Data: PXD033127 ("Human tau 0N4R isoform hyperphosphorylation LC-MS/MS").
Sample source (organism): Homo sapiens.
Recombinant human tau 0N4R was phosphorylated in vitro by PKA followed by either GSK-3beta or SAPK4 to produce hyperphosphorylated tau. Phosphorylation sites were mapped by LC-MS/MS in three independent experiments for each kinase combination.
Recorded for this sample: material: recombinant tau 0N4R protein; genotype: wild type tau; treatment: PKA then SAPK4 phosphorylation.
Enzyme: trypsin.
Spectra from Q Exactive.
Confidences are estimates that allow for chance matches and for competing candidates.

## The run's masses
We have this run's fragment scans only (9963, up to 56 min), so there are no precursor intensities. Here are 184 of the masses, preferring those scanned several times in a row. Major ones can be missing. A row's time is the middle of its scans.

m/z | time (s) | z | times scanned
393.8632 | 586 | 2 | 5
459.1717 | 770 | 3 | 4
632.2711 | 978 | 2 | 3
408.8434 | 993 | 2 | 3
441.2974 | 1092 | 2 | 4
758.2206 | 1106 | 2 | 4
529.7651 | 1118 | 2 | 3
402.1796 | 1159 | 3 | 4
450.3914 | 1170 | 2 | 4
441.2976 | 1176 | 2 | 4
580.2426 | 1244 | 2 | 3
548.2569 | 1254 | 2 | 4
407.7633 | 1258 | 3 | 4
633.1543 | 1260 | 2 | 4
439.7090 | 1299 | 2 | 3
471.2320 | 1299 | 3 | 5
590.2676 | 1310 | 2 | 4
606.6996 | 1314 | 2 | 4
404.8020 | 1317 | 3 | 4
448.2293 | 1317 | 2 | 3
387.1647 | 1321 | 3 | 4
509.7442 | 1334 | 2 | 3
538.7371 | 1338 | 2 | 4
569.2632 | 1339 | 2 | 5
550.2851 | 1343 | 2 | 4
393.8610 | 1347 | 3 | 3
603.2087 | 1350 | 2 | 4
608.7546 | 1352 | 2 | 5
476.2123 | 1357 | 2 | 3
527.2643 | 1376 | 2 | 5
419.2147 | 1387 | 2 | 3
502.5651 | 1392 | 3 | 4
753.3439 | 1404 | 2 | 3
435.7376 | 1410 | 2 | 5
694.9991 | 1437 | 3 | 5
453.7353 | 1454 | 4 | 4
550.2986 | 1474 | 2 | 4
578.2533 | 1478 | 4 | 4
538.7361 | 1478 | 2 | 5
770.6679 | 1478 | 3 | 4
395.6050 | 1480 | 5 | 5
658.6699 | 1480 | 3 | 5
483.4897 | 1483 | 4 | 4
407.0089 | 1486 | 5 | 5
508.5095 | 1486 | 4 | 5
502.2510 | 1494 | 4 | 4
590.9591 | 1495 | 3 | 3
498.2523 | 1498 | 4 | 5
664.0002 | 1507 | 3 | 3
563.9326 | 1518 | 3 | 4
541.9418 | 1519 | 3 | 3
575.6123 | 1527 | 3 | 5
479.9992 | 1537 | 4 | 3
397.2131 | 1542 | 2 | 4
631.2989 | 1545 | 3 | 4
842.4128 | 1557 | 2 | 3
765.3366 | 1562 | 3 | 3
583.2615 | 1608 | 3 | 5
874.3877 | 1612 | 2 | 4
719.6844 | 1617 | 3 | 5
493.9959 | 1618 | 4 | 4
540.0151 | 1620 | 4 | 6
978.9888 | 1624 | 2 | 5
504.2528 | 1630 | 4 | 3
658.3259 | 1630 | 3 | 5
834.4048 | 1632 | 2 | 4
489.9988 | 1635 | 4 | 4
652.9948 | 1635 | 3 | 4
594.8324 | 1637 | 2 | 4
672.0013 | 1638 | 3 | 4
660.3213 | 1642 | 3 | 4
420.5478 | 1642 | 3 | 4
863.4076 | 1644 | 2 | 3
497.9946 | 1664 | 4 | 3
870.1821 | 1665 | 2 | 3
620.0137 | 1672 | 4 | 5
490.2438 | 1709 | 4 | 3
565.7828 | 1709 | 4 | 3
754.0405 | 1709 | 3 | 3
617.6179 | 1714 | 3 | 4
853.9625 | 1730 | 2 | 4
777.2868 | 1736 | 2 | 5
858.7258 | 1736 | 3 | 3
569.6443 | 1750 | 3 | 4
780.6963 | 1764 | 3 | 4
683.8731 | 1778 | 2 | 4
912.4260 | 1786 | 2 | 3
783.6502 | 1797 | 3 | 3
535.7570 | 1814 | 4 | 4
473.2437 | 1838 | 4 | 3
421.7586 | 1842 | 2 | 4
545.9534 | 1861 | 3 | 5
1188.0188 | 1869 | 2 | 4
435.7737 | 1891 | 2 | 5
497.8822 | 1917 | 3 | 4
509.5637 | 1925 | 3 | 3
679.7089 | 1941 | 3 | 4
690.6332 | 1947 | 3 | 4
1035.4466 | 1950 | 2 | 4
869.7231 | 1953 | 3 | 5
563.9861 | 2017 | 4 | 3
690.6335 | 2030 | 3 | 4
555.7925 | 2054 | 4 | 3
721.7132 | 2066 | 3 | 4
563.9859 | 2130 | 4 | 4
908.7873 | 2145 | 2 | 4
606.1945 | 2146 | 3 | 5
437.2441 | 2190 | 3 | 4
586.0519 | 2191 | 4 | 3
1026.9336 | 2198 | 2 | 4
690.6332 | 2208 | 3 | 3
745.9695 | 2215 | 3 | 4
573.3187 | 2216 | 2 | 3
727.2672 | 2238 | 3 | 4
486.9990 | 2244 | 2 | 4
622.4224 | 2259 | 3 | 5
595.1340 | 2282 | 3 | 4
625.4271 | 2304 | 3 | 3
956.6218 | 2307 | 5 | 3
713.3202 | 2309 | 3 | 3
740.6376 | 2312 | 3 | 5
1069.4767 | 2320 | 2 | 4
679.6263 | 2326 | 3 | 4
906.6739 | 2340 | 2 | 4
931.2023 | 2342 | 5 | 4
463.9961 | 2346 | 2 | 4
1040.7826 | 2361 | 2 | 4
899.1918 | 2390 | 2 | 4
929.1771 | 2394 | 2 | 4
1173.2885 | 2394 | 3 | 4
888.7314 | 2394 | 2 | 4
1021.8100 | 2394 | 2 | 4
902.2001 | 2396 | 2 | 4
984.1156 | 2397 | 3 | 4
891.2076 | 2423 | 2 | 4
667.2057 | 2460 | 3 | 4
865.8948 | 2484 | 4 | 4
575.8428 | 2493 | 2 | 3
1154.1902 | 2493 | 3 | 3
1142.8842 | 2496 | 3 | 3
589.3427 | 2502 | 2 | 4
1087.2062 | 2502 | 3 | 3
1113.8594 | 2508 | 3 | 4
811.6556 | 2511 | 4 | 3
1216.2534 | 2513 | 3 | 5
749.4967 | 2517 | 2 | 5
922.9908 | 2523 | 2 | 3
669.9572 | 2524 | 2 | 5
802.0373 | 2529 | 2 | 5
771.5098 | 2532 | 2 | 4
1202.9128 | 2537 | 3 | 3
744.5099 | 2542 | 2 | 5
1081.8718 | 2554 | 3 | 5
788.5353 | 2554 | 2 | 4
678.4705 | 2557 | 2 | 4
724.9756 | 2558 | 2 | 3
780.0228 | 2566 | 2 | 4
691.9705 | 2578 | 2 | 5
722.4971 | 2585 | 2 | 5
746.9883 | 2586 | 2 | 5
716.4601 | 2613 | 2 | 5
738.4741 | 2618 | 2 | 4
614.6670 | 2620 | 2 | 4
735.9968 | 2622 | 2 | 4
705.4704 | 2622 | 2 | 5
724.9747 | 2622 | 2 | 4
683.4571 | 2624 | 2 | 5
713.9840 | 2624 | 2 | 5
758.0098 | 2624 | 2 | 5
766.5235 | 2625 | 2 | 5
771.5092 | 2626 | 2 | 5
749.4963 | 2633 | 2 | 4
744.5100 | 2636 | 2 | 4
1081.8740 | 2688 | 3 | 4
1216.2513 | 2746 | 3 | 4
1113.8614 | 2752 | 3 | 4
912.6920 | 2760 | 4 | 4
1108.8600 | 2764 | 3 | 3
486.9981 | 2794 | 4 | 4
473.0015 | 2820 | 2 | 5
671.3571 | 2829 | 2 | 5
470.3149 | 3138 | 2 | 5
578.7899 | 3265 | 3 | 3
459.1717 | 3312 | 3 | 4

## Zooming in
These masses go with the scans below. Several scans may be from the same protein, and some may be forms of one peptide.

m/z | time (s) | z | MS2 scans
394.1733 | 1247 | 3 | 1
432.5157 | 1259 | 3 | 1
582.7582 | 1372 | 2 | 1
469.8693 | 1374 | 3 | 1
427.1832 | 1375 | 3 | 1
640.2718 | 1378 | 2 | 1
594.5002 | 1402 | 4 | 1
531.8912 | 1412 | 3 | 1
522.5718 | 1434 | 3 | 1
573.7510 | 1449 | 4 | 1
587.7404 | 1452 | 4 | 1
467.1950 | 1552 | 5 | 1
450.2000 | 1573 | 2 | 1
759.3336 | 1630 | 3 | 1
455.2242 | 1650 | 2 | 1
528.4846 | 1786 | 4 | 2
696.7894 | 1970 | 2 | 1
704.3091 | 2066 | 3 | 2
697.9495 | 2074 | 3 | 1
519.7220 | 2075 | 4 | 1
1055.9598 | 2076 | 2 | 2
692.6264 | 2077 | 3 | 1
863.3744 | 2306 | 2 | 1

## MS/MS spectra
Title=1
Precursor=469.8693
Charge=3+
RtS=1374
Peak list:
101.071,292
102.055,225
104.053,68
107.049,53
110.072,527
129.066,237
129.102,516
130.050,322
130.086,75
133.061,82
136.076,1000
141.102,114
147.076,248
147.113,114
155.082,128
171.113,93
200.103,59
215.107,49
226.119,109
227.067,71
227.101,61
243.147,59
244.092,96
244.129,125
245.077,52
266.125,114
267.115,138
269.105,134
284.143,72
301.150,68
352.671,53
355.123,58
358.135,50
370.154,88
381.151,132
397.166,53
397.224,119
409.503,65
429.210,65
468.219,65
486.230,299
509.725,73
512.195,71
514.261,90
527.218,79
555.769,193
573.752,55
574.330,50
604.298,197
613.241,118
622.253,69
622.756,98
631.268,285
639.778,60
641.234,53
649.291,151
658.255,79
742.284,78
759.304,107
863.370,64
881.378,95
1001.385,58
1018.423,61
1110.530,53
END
Top hit: KDQGGYTMHQDQ
Estimated confidence: 99%
From: Microtubule-associated protein tau (MAPT, P10636)
Fragment annotation: imm(Y) (136.08); imm(H) (110.07); y_1-NH3 (130.05); b_5 (486.23); imm(Q) (101.07); b_11++ (631.27); y_1 (147.08); y_1-H2O (129.07); b_6 (649.29); int MH (269.11); int HQD (381.15); b_2 (244.13); int HQ (266.13); b_2-H2O (226.12); y_6 (759.30); b_11-NH3++ (622.76); y_2-H2O (244.09); b_8 (881.38); int TMH (370.15); y_4 (527.22); y_5 (658.26); y_6-NH3 (742.28); b_9++ (509.73); b_11-H2O++ (622.25); imm(M) (104.05); b_4 (429.21); b_5-H2O (468.22); b_8-H2O (863.37); b_9 (1018.42); b_2-NH3 (227.10); b_10++ (573.75); int MHQ (397.17); y_5-NH3 (641.23); y_2-NH3 (245.08); int DQGG (358.14); b_4++ (215.11)

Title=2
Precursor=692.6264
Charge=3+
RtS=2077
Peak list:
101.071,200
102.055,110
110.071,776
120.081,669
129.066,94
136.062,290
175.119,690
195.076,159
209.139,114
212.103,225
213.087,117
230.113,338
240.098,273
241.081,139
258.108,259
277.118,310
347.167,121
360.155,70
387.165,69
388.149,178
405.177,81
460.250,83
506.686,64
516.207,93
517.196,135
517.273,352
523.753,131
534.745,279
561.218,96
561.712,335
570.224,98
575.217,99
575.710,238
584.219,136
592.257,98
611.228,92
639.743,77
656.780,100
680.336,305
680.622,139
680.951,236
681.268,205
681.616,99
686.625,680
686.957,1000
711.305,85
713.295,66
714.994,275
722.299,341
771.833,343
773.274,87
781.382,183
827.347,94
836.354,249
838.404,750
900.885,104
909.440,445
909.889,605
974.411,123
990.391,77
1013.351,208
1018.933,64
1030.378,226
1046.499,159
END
Top hit: QEFEVMEDHAGTYGLGDR with a sodium ion in place of a proton (+21.982 Da) (unlocalised)
Estimated confidence: 90%
From: Microtubule-associated protein tau (MAPT, P10636)
Fragment annotation: prec-NH3+++ (686.96); imm(H) (110.07); y_8 (838.40); y_1 (175.12); prec-H2O+++ (686.63); imm(F) (120.08); y_16++ (909.89); y_9 (909.44); y_5 (517.27); y_14++ (771.83); y_13++ (722.30); a_2 (230.11); int EF (277.12); y_6 (680.34); b_2-H2O (240.10); b_2 (258.11); y_15++ (836.35); b_9-NH3++ (575.71); b_8 (1030.38); b_8-NH3 (1013.35); a_1 (101.07); y_7 (781.38); b_3-NH3 (388.15); y_10 (1046.50); b_2-NH3 (241.08); b_9++ (584.22); b_4-NH3 (517.20); y_10++ (523.75); y_17++ (974.41); y_3 (347.17); imm(E) (102.06); y_16-H2O++ (900.89); y_12++ (656.78); b_9-H2O++ (575.22); int AG (129.07); y_15-H2O++ (827.35); b_4-H2O (516.21); b_10-NH3++ (611.23); y_4 (460.25); b_3 (405.18); b_11-NH3++ (639.74); int EVM (360.16); b_3-H2O (387.17); y_13-H2O++ (713.30)

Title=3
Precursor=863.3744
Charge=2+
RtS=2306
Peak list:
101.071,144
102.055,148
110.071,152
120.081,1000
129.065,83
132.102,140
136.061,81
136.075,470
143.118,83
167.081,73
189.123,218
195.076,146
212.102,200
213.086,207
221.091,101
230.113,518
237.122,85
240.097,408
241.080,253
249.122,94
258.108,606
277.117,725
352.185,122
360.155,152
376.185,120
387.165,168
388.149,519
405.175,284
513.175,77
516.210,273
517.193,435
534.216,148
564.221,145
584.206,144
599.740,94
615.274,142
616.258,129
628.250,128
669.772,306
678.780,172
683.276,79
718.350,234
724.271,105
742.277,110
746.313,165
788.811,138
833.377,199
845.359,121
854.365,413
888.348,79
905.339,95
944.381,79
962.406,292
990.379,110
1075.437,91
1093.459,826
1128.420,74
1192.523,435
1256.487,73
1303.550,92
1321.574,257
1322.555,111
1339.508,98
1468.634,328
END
Top hit: QEFEVMEDHAGTYGL
Estimated confidence: 99%
From: Microtubule-associated protein tau (MAPT, P10636)
Fragment annotation: imm(F) (120.08); y_10 (1093.46); int EF (277.12); b_2 (258.11); b_3-NH3 (388.15); a_2 (230.11); imm(Y) (136.08); b_4-NH3 (517.19); y_11 (1192.52); prec-H2O++ (854.37); b_2-H2O (240.10); y_13 (1468.63); b_3 (405.18); b_4-H2O (516.21); y_12 (1321.57); b_2-NH3 (241.08); y_7 (718.35); y_2 (189.12); y_8 (833.38); b_12-H2O++ (678.78); b_3-H2O (387.17); b_6-H2O (746.31); imm(H) (110.07); int EVM (360.16); b_4 (534.22); imm(E) (102.06); b_9-H2O++ (564.22); a_1 (101.07); b_5-H2O (615.27); y_1 (132.10); b_5-NH3 (616.26); b_11-H2O++ (628.25); y_3 (352.19); int FEV (376.19); b_8-H2O (990.38); int YG (221.09); int EF-CO (249.12); b_10-H2O++ (599.74); y_12-H2O (1303.55); int AG (129.07); int MEDH (513.18); b_9-NH3 (1128.42); b_11-NH3 (1256.49)

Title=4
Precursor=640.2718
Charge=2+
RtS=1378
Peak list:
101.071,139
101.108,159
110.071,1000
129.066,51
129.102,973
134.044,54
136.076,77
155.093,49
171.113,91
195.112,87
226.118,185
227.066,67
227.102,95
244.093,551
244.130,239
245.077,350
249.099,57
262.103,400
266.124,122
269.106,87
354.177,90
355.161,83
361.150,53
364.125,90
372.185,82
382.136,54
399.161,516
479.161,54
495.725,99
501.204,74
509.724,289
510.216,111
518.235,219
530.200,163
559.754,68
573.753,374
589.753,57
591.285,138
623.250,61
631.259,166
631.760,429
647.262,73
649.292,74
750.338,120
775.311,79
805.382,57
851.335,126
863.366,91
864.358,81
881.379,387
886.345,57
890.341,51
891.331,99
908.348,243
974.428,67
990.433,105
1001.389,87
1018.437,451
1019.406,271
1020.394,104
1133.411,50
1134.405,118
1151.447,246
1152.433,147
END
Against scan 1, the neutral mass is about 128.06 Da lighter. The peaks in common include scan 1's b_2, b_6, b_8, b_9, b_9++ and b_10++. Shifted by that mass: scan 1's y_4 to 399.16 (y_3 here), y_5 to 530.20 (y_4 here).
Top hit: KDQGGYTMHQD
Estimated confidence: 99%
From: Microtubule-associated protein tau (MAPT, P10636)
Fragment annotation: imm(H) (110.07); y_2-H2O (244.09); y_3 (399.16); b_9 (1018.44); prec-NH3++ (631.76); y_2 (262.10); b_8 (881.38); b_10++ (573.75); y_2-NH3 (245.08); b_9++ (509.72); y_10 (1151.45); y_8 (908.35); b_2 (244.13); b_2-H2O (226.12); y_4 (530.20); a_1 (101.11); imm(Q) (101.07); y_7 (851.34); int HQ (266.12); b_7 (750.34); y_10-NH3 (1134.41); y_8-NH3 (891.33); b_2-NH3 (227.10); b_8-H2O (863.37); b_3-H2O (354.18); int MH (269.11); b_3-NH3 (355.16); b_3 (372.19); b_8-NH3 (864.36); imm(Y) (136.08); b_9-NH3++ (501.20); b_6 (649.29); y_3-NH3 (382.14); y_1 (134.04); y_8-H2O (890.34)

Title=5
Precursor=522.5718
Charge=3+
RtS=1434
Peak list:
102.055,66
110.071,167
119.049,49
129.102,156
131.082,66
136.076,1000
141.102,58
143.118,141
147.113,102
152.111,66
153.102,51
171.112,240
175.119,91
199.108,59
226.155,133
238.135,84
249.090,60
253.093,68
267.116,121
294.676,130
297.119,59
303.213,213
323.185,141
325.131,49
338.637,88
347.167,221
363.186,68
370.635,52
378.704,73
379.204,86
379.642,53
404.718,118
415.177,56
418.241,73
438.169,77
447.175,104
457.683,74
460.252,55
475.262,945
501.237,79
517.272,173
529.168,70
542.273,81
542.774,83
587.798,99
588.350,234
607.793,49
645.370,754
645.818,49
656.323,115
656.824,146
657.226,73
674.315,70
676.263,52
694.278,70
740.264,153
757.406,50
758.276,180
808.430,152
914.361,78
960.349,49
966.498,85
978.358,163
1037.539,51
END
Top hit: M[+15.9949]EDHAGTYGLGDRK
Estimated confidence: 99%
From: Microtubule-associated protein tau (MAPT, P10636)
Fragment annotation: imm(Y) (136.08); y_4 (475.26); y_6 (645.37); int GL (171.11); y_5 (588.35); y_2 (303.21); b_7 (758.28); imm(H) (110.07); b_9 (978.36); y_1-H2O (129.10); b_7-H2O (740.26); y_7 (808.43); int GL-CO (143.12); y_6++ (323.19); y_5++ (294.68); y_7++ (404.72); y_1 (147.11); y_11++ (587.80); y_9 (966.50); y_4++ (238.14); prec-CH4SO+++ (501.24); b_9-CH4SO (914.36); b_6 (657.23); y_3 (418.24); b_7-CH4SO (694.28); b_4 (529.17); int DH (253.09); imm(E) (102.06); y_2++ (152.11); a_2 (249.09); b_7++ (379.64); b_7-H2O++ (370.64); y_10 (1037.54); b_9-H2O (960.35)

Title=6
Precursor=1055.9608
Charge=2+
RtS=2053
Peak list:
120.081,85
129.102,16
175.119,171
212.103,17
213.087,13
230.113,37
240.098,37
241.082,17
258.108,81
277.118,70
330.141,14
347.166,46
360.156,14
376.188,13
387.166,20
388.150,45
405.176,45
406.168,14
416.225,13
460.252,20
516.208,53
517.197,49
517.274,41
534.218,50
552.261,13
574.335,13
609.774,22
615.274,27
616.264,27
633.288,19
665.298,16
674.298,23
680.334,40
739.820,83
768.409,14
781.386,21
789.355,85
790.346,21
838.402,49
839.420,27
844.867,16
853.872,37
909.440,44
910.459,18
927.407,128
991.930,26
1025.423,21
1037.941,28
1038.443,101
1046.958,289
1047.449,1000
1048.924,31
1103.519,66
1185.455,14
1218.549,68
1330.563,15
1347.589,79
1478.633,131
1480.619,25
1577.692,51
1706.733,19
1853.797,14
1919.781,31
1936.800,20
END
Relative to scan 2, this peptide measures about 35.05 Da heavier. Recurring here: scan 2's y_1, y_3, y_4, y_5, y_6, y_7, y_8 and y_9. Moved by the same mass, divided by the ion's charge: that scan's y_12++ to 674.30, y_13++ to 739.82, y_14++ to 789.36, y_15++ to 853.87, y_16++ to 927.41.
Top hit: QEFEVMEDH[+57.0215]AGTYGLGDR
Estimated confidence: 90%
From: Microtubule-associated protein tau (MAPT, P10636)
Fragment annotation: prec-NH3++ (1047.45); prec-H2O++ (1046.96); y_1 (175.12); y_13 (1478.63); y_16++ (927.41); y_14++ (789.36); imm(F) (120.08); y_13++ (739.82); b_2 (258.11); y_12 (1347.59); int EF (277.12); y_11 (1218.55); y_10 (1103.52); b_4-H2O (516.21); y_14 (1577.69); b_4 (534.22); y_8 (838.40); b_4-NH3 (517.20); y_3 (347.17); b_3 (405.18); b_3-NH3 (388.15); y_9 (909.44); y_5 (517.27); y_6 (680.33); b_2-H2O (240.10); y_15++ (853.87); a_2 (230.11); b_17-NH3 (1919.78); b_5-NH3 (616.26); b_5-H2O (615.27); y_17++ (991.93); y_12++ (674.30); y_11++ (609.77); y_7 (781.39); b_17 (1936.80); b_3-H2O (387.17); y_4 (460.25); b_5 (633.29); y_15 (1706.73); b_2-NH3 (241.08); y_12-H2O++ (665.30); y_15-H2O++ (844.87); y_16 (1853.80); b_9-NH3 (1185.46); y_3-NH3 (330.14); int EVM (360.16); y_10++ (552.26); int FEV (376.19)

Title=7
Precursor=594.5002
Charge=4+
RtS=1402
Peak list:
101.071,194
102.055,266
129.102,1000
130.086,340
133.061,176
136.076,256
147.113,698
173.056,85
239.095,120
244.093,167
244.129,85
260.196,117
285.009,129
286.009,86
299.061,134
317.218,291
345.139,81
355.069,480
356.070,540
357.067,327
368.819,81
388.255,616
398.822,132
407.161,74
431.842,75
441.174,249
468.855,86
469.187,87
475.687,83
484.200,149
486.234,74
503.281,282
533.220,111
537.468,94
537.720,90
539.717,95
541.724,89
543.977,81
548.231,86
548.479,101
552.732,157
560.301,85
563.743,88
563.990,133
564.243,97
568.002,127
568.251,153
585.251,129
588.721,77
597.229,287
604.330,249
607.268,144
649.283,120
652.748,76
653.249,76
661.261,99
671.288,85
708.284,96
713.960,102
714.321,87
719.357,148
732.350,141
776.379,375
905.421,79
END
Top hit: KDQGGYT[+79.9663]MHQDQEGDTDAGLK picked at isotope +1
Estimated confidence: 80%
Next best: KDQGGY[+79.9663]TMHQDQEGDTDAGLK picked at isotope +1 (15%)
Same sequence; the site is what is uncertain.
From: Microtubule-associated protein tau (MAPT, P10636)
Fragment annotation for the first candidate: y_1-H2O (129.10); y_1 (147.11); y_4 (388.26); y_8 (776.38); y_1-NH3 (130.09); y_3 (317.22); y_5 (503.28); imm(E) (102.06); imm(Y) (136.08); y_6 (604.33); imm(Q) (101.07); int DAG (244.09); y_7 (719.36); y_2 (260.20); b_2 (244.13); int TDAG (345.14); y_9 (905.42); b_5 (486.23)

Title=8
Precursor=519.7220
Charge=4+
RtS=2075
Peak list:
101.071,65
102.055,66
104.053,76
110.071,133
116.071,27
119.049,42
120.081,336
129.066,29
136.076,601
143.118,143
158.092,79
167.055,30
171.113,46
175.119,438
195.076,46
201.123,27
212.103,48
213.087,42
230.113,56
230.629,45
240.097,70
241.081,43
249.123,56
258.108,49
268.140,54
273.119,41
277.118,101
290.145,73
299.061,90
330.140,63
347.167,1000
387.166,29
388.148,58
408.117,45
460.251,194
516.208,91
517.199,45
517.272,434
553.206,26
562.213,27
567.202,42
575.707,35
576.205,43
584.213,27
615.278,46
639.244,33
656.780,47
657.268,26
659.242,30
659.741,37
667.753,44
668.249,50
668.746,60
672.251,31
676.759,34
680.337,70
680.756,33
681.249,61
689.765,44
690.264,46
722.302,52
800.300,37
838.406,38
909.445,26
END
Same neutral mass as scan 2, at another charge and at about the same time. A modification may sit on another residue here, which would move the fragments between the two sites. Shared peaks include scan 2's y_3, y_4, y_5, y_6, y_8, y_9, y_12++ and y_13++.
Top hit: QEFEVMEDHAGTYGLGDR with a sodium ion in place of a proton (+21.982 Da) (unlocalised)
Estimated confidence: 90%
From: Microtubule-associated protein tau (MAPT, P10636)
Fragment annotation: y_3 (347.17); imm(Y) (136.08); y_1 (175.12); y_5 (517.27); imm(F) (120.08); y_4 (460.25); int GL-CO (143.12); imm(H) (110.07); int EF (277.12); b_4-H2O (516.21); y_1-NH3 (158.09); imm(M) (104.05); y_2 (290.15); y_6 (680.34); b_2-H2O (240.10); imm(E) (102.06); a_1 (101.07); y_3-NH3 (330.14); b_3-NH3 (388.15); a_2 (230.11); int EF-CO (249.12); y_13++ (722.30); b_2 (258.11); y_12++ (656.78); b_12-NH3++ (690.26); int GL (171.11); b_5-H2O (615.28); y_4++ (230.63); b_12-H2O++ (689.77); b_9-NH3++ iso1 (576.21); b_2-NH3 (241.08); y_2-NH3 (273.12); y_8 (838.41); b_14-NH3++ (800.30); b_9-NH3++ (575.71); b_11-H2O++ (639.24); b_3-H2O (387.17); int AG (129.07); y_9 (909.45)

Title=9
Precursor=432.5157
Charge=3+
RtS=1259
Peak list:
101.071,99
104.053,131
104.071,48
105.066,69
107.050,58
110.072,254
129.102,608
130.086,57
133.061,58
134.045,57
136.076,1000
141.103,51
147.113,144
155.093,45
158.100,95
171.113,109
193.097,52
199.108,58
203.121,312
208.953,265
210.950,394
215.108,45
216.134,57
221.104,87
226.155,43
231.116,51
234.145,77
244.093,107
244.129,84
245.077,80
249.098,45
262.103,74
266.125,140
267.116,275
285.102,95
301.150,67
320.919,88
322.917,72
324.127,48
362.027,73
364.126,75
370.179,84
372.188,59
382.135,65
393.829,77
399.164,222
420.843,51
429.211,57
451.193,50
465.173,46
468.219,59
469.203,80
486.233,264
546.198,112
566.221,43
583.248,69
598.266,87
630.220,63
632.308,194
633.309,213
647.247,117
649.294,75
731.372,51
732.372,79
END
Against scan 4, this peptide measures about 16.00 Da heavier. Shared peaks include that scan's b_2, b_3, b_6, y_1, y_2 and y_3. Shifted by that mass: scan 4's y_4 to 546.20.
Top hit: KDQGGYTM[+15.9949]HQD
Estimated confidence: 99%
From: Microtubule-associated protein tau (MAPT, P10636)
Fragment annotation: imm(Y) (136.08); b_5 (486.23); imm(H) (110.07); y_3 (399.16); imm(M) (104.05); y_5 (647.25); y_4 (546.20); y_2-H2O (244.09); imm(Q) (101.07); b_2 (244.13); y_2-NH3 (245.08); b_5-NH3 (469.20); b_6 (649.29); y_2 (262.10); y_5-CH4SO (583.25); y_3-NH3 (382.14); y_5-NH3 (630.22); b_3 (372.19); b_5-H2O (468.22); y_1 (134.05); a_2 (216.13); b_4 (429.21); y_5++ (324.13); b_4++ (215.11)

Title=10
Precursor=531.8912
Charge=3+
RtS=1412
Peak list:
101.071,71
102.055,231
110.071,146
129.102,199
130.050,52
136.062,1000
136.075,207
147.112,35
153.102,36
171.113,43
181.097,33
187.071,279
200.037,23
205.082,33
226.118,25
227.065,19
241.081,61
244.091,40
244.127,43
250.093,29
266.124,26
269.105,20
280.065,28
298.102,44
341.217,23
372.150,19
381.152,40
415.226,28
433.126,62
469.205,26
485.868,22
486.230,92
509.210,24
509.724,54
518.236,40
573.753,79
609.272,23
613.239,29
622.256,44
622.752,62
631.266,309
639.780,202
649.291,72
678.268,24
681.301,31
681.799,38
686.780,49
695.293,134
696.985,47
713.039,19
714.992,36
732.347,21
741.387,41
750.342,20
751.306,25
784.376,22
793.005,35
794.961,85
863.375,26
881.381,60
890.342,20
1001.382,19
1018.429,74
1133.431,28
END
Compared with scan 1, this peptide measures about 186.07 Da heavier. The peaks in common include scan 1's b_2, b_5, b_6, b_8, b_9, b_9++, b_10++ and b_11++.
Top hit: KDQGGYTMHQDQEG
Estimated confidence: 99%
From: Microtubule-associated protein tau (MAPT, P10636)
Fragment annotation: b_11++ (631.27); y_2-H2O (187.07); imm(E) (102.06); imm(Y) (136.08); imm(H) (110.07); b_12++ (695.29); b_5 (486.23); b_10++ (573.75); b_9 (1018.43); b_6 (649.29); imm(Q) (101.07); b_11-NH3++ (622.75); b_8 (881.38); b_9++ (509.72); b_12-NH3++ (686.78); b_11-H2O++ (622.26); b_2 (244.13); int HQD (381.15); y_2 (205.08); b_8-H2O (863.38); b_5-NH3 (469.21); b_2-H2O (226.12); b_13-NH3++ (751.31); int HQDQ (509.21); b_7 (750.34); int QDQ (372.15)

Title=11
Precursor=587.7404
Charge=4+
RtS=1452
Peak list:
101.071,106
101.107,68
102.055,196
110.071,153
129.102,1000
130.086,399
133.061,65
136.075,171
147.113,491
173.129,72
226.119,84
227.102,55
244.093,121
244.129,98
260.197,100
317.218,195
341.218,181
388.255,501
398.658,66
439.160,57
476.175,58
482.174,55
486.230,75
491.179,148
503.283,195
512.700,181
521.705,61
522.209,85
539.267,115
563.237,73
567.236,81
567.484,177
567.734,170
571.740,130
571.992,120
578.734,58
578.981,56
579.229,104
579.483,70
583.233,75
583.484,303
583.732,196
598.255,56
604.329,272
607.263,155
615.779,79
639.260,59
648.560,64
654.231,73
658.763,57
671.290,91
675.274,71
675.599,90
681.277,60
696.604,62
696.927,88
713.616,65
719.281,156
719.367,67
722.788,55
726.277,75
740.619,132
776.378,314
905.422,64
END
Top hit: KDQGGYTM[+15.9949]HQDQEGDTDAGLK with a calcium ion in place of two protons (+37.947 Da) (unlocalised)
Estimated confidence: 90%
From: Microtubule-associated protein tau (MAPT, P10636)
Fragment annotation: y_1-H2O (129.10); y_4 (388.26); y_1 (147.11); y_1-NH3 (130.09); y_8 (776.38); prec-NH3++++ (583.48); y_6 (604.33); prec-NH3++++ iso1 (583.73); imm(E) (102.06); y_3 (317.22); y_5 (503.28); imm(Y) (136.08); imm(H) (110.07); y_20+++ (740.62); prec-CH4SO++++ (571.74); int DQ (244.09); prec-CH4SO++++ iso1 (571.99); imm(Q) (101.07); y_2 (260.20); b_2 (244.13); b_19+++ (696.93); b_2-H2O (226.12); b_5 (486.23); prec-H2O++++ (583.23); b_17+++ (654.23); a_1 (101.11); y_9 (905.42); b_11+++ (439.16); b_2-NH3 (227.10)

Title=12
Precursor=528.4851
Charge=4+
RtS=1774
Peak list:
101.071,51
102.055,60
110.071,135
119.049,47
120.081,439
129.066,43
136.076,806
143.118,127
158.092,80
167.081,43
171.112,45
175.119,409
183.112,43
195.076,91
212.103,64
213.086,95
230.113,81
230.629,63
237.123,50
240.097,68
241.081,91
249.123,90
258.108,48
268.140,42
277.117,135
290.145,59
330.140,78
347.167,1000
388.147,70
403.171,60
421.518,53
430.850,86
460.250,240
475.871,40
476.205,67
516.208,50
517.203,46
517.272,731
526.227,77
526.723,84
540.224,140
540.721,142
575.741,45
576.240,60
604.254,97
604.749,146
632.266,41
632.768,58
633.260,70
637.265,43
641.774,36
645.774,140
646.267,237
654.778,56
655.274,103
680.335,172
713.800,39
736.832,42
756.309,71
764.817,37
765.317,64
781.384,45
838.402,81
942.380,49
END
Top hit: QEFEVM[+57.0215]EDHAGTYGLGDR
Estimated confidence: 20%
Next best: QEFEVMEDH[+57.0215]AGTYGLGDR (10%)
Same sequence; the site is what is uncertain.
From: Microtubule-associated protein tau (MAPT, P10636), if the peptide is right
Fragment annotation for the first candidate: y_3 (347.17); imm(Y) (136.08); y_5 (517.27); imm(F) (120.08); y_1 (175.12); y_4 (460.25); y_6 (680.34); int EF (277.12); imm(H) (110.07); int GL-CO (143.12); b_2-NH3 (241.08); int EF-CO (249.12); y_8 (838.40); a_2 (230.11); y_1-NH3 (158.09); y_3-NH3 (330.14); b_3-NH3 (388.15); b_2-H2O (240.10); y_4++ (230.63); imm(E) (102.06); y_2 (290.15); a_1 (101.07); b_4-H2O (516.21); b_2 (258.11); y_7 (781.38); int GL (171.11); int AG (129.07); b_10++ (637.27)

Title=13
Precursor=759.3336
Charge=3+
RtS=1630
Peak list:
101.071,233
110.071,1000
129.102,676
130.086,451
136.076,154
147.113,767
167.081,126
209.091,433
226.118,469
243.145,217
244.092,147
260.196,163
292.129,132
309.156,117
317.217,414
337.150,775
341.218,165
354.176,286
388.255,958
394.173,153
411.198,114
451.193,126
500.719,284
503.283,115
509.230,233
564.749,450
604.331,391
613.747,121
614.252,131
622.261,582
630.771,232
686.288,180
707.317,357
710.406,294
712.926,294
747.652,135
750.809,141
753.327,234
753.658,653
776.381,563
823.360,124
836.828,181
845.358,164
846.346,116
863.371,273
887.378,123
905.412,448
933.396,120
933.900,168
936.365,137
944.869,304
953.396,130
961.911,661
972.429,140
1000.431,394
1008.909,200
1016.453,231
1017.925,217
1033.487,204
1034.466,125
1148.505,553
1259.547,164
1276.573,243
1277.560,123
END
Against scan 11, this peptide measures about 71.95 Da lighter. Shared peaks include scan 11's y_1, y_2, y_3, y_4, y_5, y_6, y_8 and y_9.
Top hit: KD[-18.0106]QGGYTMHQDQEGDTDAGLK
Estimated confidence: 90%
From: Microtubule-associated protein tau (MAPT, P10636)
Fragment annotation: imm(H) (110.07); y_4 (388.26); b_3-NH3 (337.15); y_1 (147.11); y_1-H2O (129.10); y_18++ (961.91); prec-NH3+++ (753.66); b_11++ (622.26); y_8 (776.38); y_11 (1148.51); b_2 (226.12); y_1-NH3 (130.09); b_10++ (564.75); y_9 (905.41); b_2-NH3 (209.09); y_3 (317.22); b_9 (1000.43); y_6 (604.33); y_13++ (707.32); b_17++ (944.87); b_3 (354.18); b_9++ (500.72); b_8 (863.37); y_12 (1276.57); prec-H2O+++ (753.33); imm(Q) (101.07); y_10-NH3 (1016.45); y_10 (1033.49); b_19++ (1008.91); b_15++ (836.83); b_12++ (686.29); y_17++ iso1 (933.90); y_12-NH3 (1259.55); b_8-H2O (845.36); y_2 (260.20); imm(Y) (136.08); b_4-NH3 (394.17); int QD (244.09); b_13++ (750.81); a_9 (972.43); b_17-NH3++ (936.37); b_6-NH3 (614.25); y_18-NH3++ (953.40); b_5-NH3 (451.19); y_15++ (823.36); b_11-NH3++ (613.75); y_17++ (933.40); b_8-NH3 (846.35); y_5 (503.28); b_4 (411.20)

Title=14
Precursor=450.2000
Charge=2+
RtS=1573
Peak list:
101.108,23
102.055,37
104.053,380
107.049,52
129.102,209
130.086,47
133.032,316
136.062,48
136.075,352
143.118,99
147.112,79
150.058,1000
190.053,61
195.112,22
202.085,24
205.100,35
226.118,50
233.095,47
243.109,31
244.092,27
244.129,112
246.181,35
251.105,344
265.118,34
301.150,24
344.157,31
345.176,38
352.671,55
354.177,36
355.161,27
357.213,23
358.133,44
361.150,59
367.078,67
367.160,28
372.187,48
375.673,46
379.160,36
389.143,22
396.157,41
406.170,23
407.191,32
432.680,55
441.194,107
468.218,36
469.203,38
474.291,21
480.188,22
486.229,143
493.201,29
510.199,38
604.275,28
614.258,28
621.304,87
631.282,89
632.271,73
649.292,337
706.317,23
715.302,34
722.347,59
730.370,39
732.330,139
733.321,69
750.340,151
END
Compared with scan 4, the neutral mass is about 380.14 Da lighter. Recurring here: scan 4's b_2, b_3, b_6 and b_7. Moved by the same mass: that scan's y_4 to 150.06 (y_1 here).
Top hit: KDQGGYTM
Estimated confidence: 98%
From: Microtubule-associated protein tau (MAPT, P10636)
Fragment annotation: y_1 (150.06); imm(M) (104.05); imm(Y) (136.08); y_2 (251.11); b_6 (649.29); b_7 (750.34); b_5 (486.23); b_7-H2O (732.33); b_2 (244.13); prec-H2O++ (441.19); b_6-H2O (631.28); b_6-NH3 (632.27); a_7 (722.35); b_2-H2O (226.12); b_3 (372.19); y_2-H2O (233.10); b_7++ (375.67); int DQGG (358.13); y_3-H2O (396.16); b_5-NH3 (469.20); y_5-H2O (510.20); int GGYT (379.16); b_5-H2O (468.22); b_3-H2O (354.18); int YT (265.12); int QGG (243.11); b_7-NH3++ (367.16); int DQ (244.09); b_3-NH3 (355.16); int QGGY (406.17); a_1 (101.11)

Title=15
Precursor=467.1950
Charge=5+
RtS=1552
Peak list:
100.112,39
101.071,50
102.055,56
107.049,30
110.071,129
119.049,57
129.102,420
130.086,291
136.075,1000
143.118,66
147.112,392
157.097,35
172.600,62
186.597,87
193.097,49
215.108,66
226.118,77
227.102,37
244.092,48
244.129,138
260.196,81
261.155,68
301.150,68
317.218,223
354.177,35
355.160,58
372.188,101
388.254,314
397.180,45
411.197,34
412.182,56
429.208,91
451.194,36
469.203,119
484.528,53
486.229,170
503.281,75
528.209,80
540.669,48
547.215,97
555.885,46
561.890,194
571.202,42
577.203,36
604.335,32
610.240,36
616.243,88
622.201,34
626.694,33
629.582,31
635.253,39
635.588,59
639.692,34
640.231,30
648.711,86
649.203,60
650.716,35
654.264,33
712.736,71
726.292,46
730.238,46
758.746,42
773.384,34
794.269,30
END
Against scan 11, the neutral mass is about 15.99 Da lighter. The peaks in common include scan 11's b_2, b_5, y_1, y_2, y_3, y_4, y_5 and y_6.
Top hit: KDQGGYTMHQDQEGDTDAGLK with a calcium ion in place of two protons (+37.947 Da); the site is not settled
Estimated confidence: 90%
From: Microtubule-associated protein tau (MAPT, P10636)
Fragment annotation: imm(Y) (136.08); y_1-H2O (129.10); y_1 (147.11); y_4 (388.25); y_1-NH3 (130.09); y_3 (317.22); y_15+++ (561.89); b_5 (486.23); b_2 (244.13); imm(H) (110.07); b_5-NH3 (469.20); b_3 (372.19); b_4 (429.21); y_16+++ (616.24); b_3++ (186.60); y_2 (260.20); y_14+++ (528.21); b_2-H2O (226.12); y_5 (503.28); b_4++ (215.11); y_17+++ iso1 (635.59); b_3-NH3 (355.16); b_4-NH3 (412.18); imm(E) (102.06); y_13+++ (484.53); imm(Q) (101.07); int DQ (244.09); y_13++ (726.29); y_17+++ (635.25); b_2-NH3 (227.10); b_3-H2O (354.18); b_4-H2O (411.20); y_18+++ (654.26); y_6 (604.34)

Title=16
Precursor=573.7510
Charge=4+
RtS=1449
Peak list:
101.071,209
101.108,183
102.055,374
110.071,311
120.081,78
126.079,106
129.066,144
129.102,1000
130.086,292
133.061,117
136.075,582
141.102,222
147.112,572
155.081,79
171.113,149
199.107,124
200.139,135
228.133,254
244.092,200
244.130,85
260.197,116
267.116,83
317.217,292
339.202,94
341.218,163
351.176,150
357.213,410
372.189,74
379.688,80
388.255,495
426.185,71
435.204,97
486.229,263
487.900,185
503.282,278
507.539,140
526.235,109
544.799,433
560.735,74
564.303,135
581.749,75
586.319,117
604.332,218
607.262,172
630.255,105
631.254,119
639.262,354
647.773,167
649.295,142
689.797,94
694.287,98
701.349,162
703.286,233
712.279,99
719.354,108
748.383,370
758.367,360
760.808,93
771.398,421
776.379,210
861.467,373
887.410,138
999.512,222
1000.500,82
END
Top hit: no confident match

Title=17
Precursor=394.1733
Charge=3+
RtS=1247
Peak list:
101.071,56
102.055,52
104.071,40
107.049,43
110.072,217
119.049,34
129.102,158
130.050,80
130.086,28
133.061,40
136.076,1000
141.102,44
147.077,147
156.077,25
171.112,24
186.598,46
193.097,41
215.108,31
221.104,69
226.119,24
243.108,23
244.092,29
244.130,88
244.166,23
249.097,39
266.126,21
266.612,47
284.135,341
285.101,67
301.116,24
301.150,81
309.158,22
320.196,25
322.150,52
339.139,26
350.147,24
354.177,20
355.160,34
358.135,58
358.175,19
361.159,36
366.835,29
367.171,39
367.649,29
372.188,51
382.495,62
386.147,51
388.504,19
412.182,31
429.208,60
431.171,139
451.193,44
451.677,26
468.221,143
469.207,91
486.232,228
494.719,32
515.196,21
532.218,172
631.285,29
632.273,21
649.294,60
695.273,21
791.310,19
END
Against scan 9, the neutral mass is about 115.03 Da lighter. Recurring here: that scan's b_2, b_3, b_4, b_4++, b_5 and b_6. Shifted by that mass, divided by the ion's charge: that scan's y_2 to 147.08 (y_1 here), y_3 to 284.14 (y_2 here), y_4 to 431.17 (y_3 here), y_5 to 532.22 (y_4 here), y_5++ to 266.61 (y_4++ here).
Top hit: KDQGGYTM[+15.9949]HQ
Estimated confidence: 99%
From: Microtubule-associated protein tau (MAPT, P10636)
Fragment annotation: imm(Y) (136.08); y_2 (284.14); b_5 (486.23); imm(H) (110.07); y_4 (532.22); y_1 (147.08); b_5-H2O (468.22); y_3 (431.17); b_5-NH3 (469.21); b_2 (244.13); y_1-NH3 (130.05); int M[+15.9949]H (285.10); b_4 (429.21); b_6 (649.29); int DQGG (358.14); imm(Q) (101.07); int TM[+15.9949]H (386.15); b_3 (372.19); y_4++ (266.61); b_3++ (186.60); y_3-CH4SO (367.17); b_3-NH3 (355.16); b_4++ (215.11); b_4-NH3 (412.18); int DQ (244.09); y_6-H2O++ (367.65); b_6-H2O (631.29); y_5-H2O++ (339.14); b_2-H2O (226.12); int DQG (301.12); int QGG (243.11); y_4-NH3 (515.20); b_6-NH3 (632.27); y_2-H2O (266.13); b_3-H2O (354.18); y_7-H2O (791.31)

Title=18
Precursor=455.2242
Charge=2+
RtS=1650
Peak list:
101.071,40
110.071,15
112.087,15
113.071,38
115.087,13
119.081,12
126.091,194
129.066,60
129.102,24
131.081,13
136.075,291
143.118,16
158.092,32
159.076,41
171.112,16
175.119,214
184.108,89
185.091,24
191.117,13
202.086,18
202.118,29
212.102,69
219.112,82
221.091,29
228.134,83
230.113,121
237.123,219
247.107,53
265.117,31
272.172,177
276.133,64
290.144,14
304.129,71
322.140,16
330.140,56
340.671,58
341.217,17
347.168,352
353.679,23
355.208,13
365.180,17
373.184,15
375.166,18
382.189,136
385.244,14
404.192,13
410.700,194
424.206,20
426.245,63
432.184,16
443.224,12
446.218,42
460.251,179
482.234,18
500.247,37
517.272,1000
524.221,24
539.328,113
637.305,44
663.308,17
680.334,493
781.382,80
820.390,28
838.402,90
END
Compared with scan 6, this peptide measures about 1201.47 Da lighter. Recurring here: that scan's y_1, y_3, y_4, y_5, y_6, y_7 and y_8.
Top hit: AGTYGLGDR
Estimated confidence: 99%
From: Microtubule-associated protein tau (MAPT, P10636)
Fragment annotation: y_5 (517.27); y_6 (680.33); y_3 (347.17); imm(Y) (136.08); int TY-CO (237.12); y_1 (175.12); y_8-H2O++ (410.70); y_4 (460.25); y_7-H2O++ (382.19); b_3 (230.11); y_8 (838.40); int GLG (228.13); y_7 (781.38); int GTY-H2O (304.13); b_3-H2O (212.10); b_2 (129.07); y_6++ (340.67); y_3-NH3 (330.14); int TY-H2O (247.11); prec-H2O++ (446.22); int GT (159.08); a_2 (101.07); y_5-NH3 (500.25); y_1-NH3 (158.09); int TY (265.12); int YG (221.09); a_3 (202.12); y_8-H2O (820.39); b_4-H2O (375.17); y_6-NH3 (663.31); int GTY (322.14); b_5-H2O (432.18); int GL (171.11); int GL-CO (143.12); imm(R-NH3) (112.09); y_2 (290.14); int GT-CO (131.08); y_4-NH3 (443.22)

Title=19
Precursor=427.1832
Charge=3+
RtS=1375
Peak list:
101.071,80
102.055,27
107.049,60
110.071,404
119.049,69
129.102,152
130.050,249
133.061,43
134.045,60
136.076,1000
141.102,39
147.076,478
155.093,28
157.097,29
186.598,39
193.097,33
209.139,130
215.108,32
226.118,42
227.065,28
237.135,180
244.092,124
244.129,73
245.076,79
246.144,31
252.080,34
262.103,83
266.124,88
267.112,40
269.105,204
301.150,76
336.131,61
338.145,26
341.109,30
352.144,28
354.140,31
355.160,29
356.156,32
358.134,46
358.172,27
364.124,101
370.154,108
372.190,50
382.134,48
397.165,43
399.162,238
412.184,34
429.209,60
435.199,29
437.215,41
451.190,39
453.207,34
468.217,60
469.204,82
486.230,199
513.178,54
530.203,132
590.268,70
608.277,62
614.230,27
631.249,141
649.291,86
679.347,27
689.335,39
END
The same neutral mass as scan 4, at another charge and at about the same time. The peaks in common include that scan's b_2, b_3, b_6, y_1, y_2, y_3 and y_4.
Top hit: KDQGGYTMHQD
Estimated confidence: 99%
From: Microtubule-associated protein tau (MAPT, P10636)
Fragment annotation: imm(Y) (136.08); imm(H) (110.07); y_3 (399.16); int MH (269.11); b_5 (486.23); y_5 (631.25); y_4 (530.20); y_2-H2O (244.09); int TMH (370.15); int HQ (266.12); b_6 (649.29); y_2 (262.10); b_5-NH3 (469.20); imm(Q) (101.07); y_2-NH3 (245.08); b_2 (244.13); y_1 (134.05); b_4 (429.21); b_5-H2O (468.22); y_4-NH3 (513.18); b_3 (372.19); y_3-NH3 (382.13); int DQGG (358.13); int MHQ (397.17); b_2-H2O (226.12); b_3++ (186.60); b_4-NH3 (412.18); b_4++ (215.11); b_3-NH3 (355.16); int TMH-H2O (352.14)

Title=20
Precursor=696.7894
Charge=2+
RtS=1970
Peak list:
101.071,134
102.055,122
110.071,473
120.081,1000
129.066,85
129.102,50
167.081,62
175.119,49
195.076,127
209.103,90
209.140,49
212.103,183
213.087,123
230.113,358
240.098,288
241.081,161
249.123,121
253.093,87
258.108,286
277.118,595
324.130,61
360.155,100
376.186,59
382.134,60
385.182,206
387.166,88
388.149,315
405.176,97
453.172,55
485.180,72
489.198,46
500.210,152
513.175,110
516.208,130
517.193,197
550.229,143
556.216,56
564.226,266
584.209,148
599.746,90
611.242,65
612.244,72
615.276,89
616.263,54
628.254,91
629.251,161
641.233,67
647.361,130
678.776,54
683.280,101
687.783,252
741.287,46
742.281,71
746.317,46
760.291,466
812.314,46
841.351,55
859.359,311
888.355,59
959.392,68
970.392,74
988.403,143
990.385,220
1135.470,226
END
Relative to scan 3, the neutral mass is about 333.17 Da lighter. Recurring here: that scan's b_2 and b_3. Moved by the same mass: scan 3's y_7 to 385.18 (y_4 here), y_8 to 500.21 (y_5 here), y_10 to 760.29 (y_7 here), y_11 to 859.36 (y_8 here), y_12 to 988.40 (y_9 here).
Top hit: QEFEVMEDHAGT
Estimated confidence: 99%
From: Microtubule-associated protein tau (MAPT, P10636)
Fragment annotation: imm(F) (120.08); int EF (277.12); imm(H) (110.07); y_7 (760.29); a_2 (230.11); b_3-NH3 (388.15); y_8 (859.36); b_2-H2O (240.10); b_2 (258.11); b_9-H2O++ (564.23); prec-H2O++ (687.78); y_10 (1135.47); b_8-H2O (990.39); y_4 (385.18); b_4-NH3 (517.19); y_6 (629.25); b_2-NH3 (241.08); y_5 (500.21); y_9 (988.40); a_1 (101.07); b_4-H2O (516.21); y_1-H2O (102.06); int EF-CO (249.12); int MEDH (513.18); b_3 (405.18); b_11-H2O++ (628.25); b_10-H2O++ (599.75); int HA (209.10); b_5-H2O (615.28); b_3-H2O (387.17); int DH (253.09); int AG (129.07); y_9-H2O (970.39); y_7-H2O (742.28); y_6-H2O (611.24); int DHA (324.13); int EDH (382.13); int FEV (376.19); y_8-H2O (841.35); int EDHA (453.17); b_5-NH3 (616.26); b_6-H2O (746.32); int EVME (489.20)

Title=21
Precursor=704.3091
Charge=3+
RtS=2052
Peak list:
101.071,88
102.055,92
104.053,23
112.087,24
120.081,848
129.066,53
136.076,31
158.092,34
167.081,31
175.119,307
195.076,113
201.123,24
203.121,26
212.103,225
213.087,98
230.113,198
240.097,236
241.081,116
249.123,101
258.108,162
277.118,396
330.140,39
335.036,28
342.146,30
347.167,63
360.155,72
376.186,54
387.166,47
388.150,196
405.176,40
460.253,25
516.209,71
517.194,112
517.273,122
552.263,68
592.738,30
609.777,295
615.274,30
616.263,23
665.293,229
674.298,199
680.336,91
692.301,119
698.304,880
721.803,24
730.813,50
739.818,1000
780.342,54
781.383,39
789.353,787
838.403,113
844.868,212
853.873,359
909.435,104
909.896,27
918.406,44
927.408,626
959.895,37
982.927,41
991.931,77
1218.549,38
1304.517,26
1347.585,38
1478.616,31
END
Same neutral mass as scan 6, in a different charge state and at about the same time. Shared peaks include scan 6's y_11++, y_12, y_12++, y_13++, y_14++, y_15++, y_16++ and y_17++.
Top hit: QEFEVMEDH[+57.0215]AGTYGLGDR
Estimated confidence: 90%
From: Microtubule-associated protein tau (MAPT, P10636)
Fragment annotation: y_13++ (739.82); prec-H2O+++ (698.30); imm(F) (120.08); y_14++ (789.35); y_16++ (927.41); int EF (277.12); y_15++ (853.87); y_1 (175.12); y_11++ (609.78); b_2-H2O (240.10); y_12-H2O++ (665.29); y_15-H2O++ (844.87); y_12++ (674.30); a_2 (230.11); b_3-NH3 (388.15); b_2 (258.11); y_5 (517.27); b_2-NH3 (241.08); y_8 (838.40); b_4-NH3 (517.19); y_9 (909.44); int EF-CO (249.12); imm(E) (102.06); y_6 (680.34); a_1 (101.07); y_17++ (991.93); int EVM (360.16); b_4-H2O (516.21); y_10++ (552.26); y_3 (347.17); y_14-H2O++ (780.34); int FEV (376.19); int AG (129.07); y_13-H2O++ (730.81); b_3-H2O (387.17); y_16-H2O++ (918.41); y_17-H2O++ (982.93); b_3 (405.18); y_3-NH3 (330.14); y_7 (781.38); y_11 (1218.55); y_12 (1347.59); b_17-H2O++ (959.90); y_1-NH3 (158.09); imm(Y) (136.08); b_5-H2O (615.27); b_9-H2O++ (592.74); int EVM-H2O (342.15); y_4 (460.25); imm(R-NH3) (112.09); imm(M) (104.05); b_5-NH3 (616.26)

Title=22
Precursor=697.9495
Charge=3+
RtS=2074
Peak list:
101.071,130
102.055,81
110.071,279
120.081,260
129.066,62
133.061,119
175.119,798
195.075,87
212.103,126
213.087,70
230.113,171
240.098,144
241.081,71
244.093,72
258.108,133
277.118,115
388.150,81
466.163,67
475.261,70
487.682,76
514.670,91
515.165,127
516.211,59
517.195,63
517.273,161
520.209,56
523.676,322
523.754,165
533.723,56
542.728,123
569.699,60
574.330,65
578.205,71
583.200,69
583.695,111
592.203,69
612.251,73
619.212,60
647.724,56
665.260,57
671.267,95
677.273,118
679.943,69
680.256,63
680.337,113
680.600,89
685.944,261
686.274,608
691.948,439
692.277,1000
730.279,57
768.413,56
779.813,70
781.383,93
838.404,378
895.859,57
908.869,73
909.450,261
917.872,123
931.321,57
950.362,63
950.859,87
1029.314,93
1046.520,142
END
Against scan 21, this peptide measures about 19.08 Da lighter. Recurring here: scan 21's b_2, y_1, y_5, y_6, y_7, y_8 and y_9. Shifted by that mass, divided by the ion's charge: scan 21's y_13++ to 730.28, y_14++ to 779.81, y_16++ to 917.87.
Top hit: QEFEVMEDHAGTYGLGDR with a calcium ion in place of two protons (+37.947 Da) (unlocalised)
Estimated confidence: 90%
From: Microtubule-associated protein tau (MAPT, P10636)
Fragment annotation: prec-NH3+++ (692.28); y_1 (175.12); prec-H2O+++ (691.95); y_8 (838.40); imm(H) (110.07); y_9 (909.45); imm(F) (120.08); a_2 (230.11); y_10++ (523.75); y_5 (517.27); b_2-H2O (240.10); b_2 (258.11); a_1 (101.07); y_16++ (917.87); int EF (277.12); y_6 (680.34); b_9-NH3++ (583.70); b_8-NH3 (1029.31); y_7 (781.38); b_17-NH3++ (950.86); b_3-NH3 (388.15); imm(E) (102.06); y_16-H2O++ (908.87); y_16+++ (612.25); b_2-NH3 (241.08); y_14++ (779.81); b_9++ (592.20); b_9-H2O++ (583.20); b_4-NH3 (517.20); b_17-H2O++ (950.36); int AG (129.07); b_10-NH3++ (619.21); b_4-H2O (516.21); y_13++ (730.28); b_7 (931.32); b_11-NH3++ (647.72)

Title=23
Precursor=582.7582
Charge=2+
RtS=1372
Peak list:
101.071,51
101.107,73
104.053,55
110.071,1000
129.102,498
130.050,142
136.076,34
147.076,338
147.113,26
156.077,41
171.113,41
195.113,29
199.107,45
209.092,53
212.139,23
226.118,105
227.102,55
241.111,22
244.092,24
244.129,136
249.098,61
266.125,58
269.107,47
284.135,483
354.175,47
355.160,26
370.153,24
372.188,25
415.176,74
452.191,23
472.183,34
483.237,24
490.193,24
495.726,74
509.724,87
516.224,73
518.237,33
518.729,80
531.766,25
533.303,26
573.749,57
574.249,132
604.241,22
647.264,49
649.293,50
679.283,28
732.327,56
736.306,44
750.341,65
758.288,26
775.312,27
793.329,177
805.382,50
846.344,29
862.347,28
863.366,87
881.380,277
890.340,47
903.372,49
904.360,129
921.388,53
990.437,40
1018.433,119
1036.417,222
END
Against scan 17, the neutral mass is about 16.00 Da lighter. The peaks in common include that scan's b_2, b_3, b_6, y_1 and y_2. Moved by the same mass: scan 17's y_3 to 415.18, y_4 to 516.22.
Top hit: KDQGGYTMHQ
Estimated confidence: 99%
From: Microtubule-associated protein tau (MAPT, P10636)
Fragment annotation: imm(H) (110.07); y_2 (284.14); y_1 (147.08); b_8 (881.38); y_9 (1036.42); y_7 (793.33); y_1-NH3 (130.05); b_2 (244.13); prec-NH3++ (574.25); y_8-NH3 (904.36); b_9 (1018.43); b_2-H2O (226.12); b_9++ (509.72); b_8-H2O (863.37); y_3 (415.18); a_1 (101.11); y_4 (516.22); b_7 (750.34); y_2-H2O (266.13); prec-H2O++ (573.75); b_7-H2O (732.33); imm(M) (104.05); b_2-NH3 (227.10); y_8 (921.39); imm(Q) (101.07); b_6 (649.29); y_8-H2O (903.37); int MH (269.11); b_3-H2O (354.18); y_6 (736.31); imm(Y) (136.08); y_5 (679.28); y_7-H2O (775.31); b_3-NH3 (355.16); b_3 (372.19); int TMH (370.15); int DQ (244.09); y_8-H2O++ (452.19); int MH-CO (241.11)

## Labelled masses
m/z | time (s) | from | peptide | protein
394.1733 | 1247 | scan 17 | KDQGGYTM[+15.9949]HQ | MAPT
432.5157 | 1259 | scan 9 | KDQGGYTM[+15.9949]HQD | MAPT
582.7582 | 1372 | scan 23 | KDQGGYTMHQ | MAPT
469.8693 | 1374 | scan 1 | KDQGGYTMHQDQ | MAPT
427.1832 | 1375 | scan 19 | KDQGGYTMHQD | MAPT
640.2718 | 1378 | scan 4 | KDQGGYTMHQD | MAPT
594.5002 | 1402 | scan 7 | KDQGGYT[+79.9663]MHQDQEGDTDAGLK picked at isotope +1 (site uncertain) | MAPT
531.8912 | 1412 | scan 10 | KDQGGYTMHQDQEG | MAPT
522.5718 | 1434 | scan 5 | M[+15.9949]EDHAGTYGLGDRK | MAPT
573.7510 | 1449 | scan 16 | unknown | -
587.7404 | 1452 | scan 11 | KDQGGYTM[+15.9949]HQDQEGDTDAGLK with a calcium ion in place of two protons (+37.947 Da); the site is not settled | MAPT
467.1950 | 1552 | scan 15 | KDQGGYTMHQDQEGDTDAGLK and a calcium ion in place of two protons (+37.947 Da), position not fixed by the fragments | MAPT
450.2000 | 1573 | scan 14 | KDQGGYTM | MAPT
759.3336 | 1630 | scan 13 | KD[-18.0106]QGGYTMHQDQEGDTDAGLK | MAPT
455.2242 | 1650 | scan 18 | AGTYGLGDR | MAPT
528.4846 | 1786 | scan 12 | QEFEVM[+57.0215]EDHAGTYGLGDR (only a guess) | MAPT, if the peptide is right
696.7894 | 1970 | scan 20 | QEFEVMEDHAGT | MAPT
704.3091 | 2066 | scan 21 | QEFEVMEDH[+57.0215]AGTYGLGDR | MAPT
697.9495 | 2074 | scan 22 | QEFEVMEDHAGTYGLGDR + a calcium ion in place of two protons (+37.947 Da) (site open) | MAPT
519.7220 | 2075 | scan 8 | QEFEVMEDHAGTYGLGDR and a sodium ion in place of a proton (+21.982 Da), position not fixed by the fragments | MAPT
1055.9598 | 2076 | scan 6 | QEFEVMEDH[+57.0215]AGTYGLGDR | MAPT
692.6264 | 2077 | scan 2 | QEFEVMEDHAGTYGLGDR plus a sodium ion in place of a proton (+21.982 Da), site not determined | MAPT
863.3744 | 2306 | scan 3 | QEFEVMEDHAGTYGL | MAPT

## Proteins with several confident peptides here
- Scans 1, 2, 3, 4, 5, 6, 7, 8, 9, 10, 11, 13, 14, 15, 17, 18, 19, 20, 21, 22 and 23: 11 peptides of Microtubule-associated protein tau (MAPT, P10636). These scans cover residues 6-44 of its 758 residues. Scan 12 may belong here too.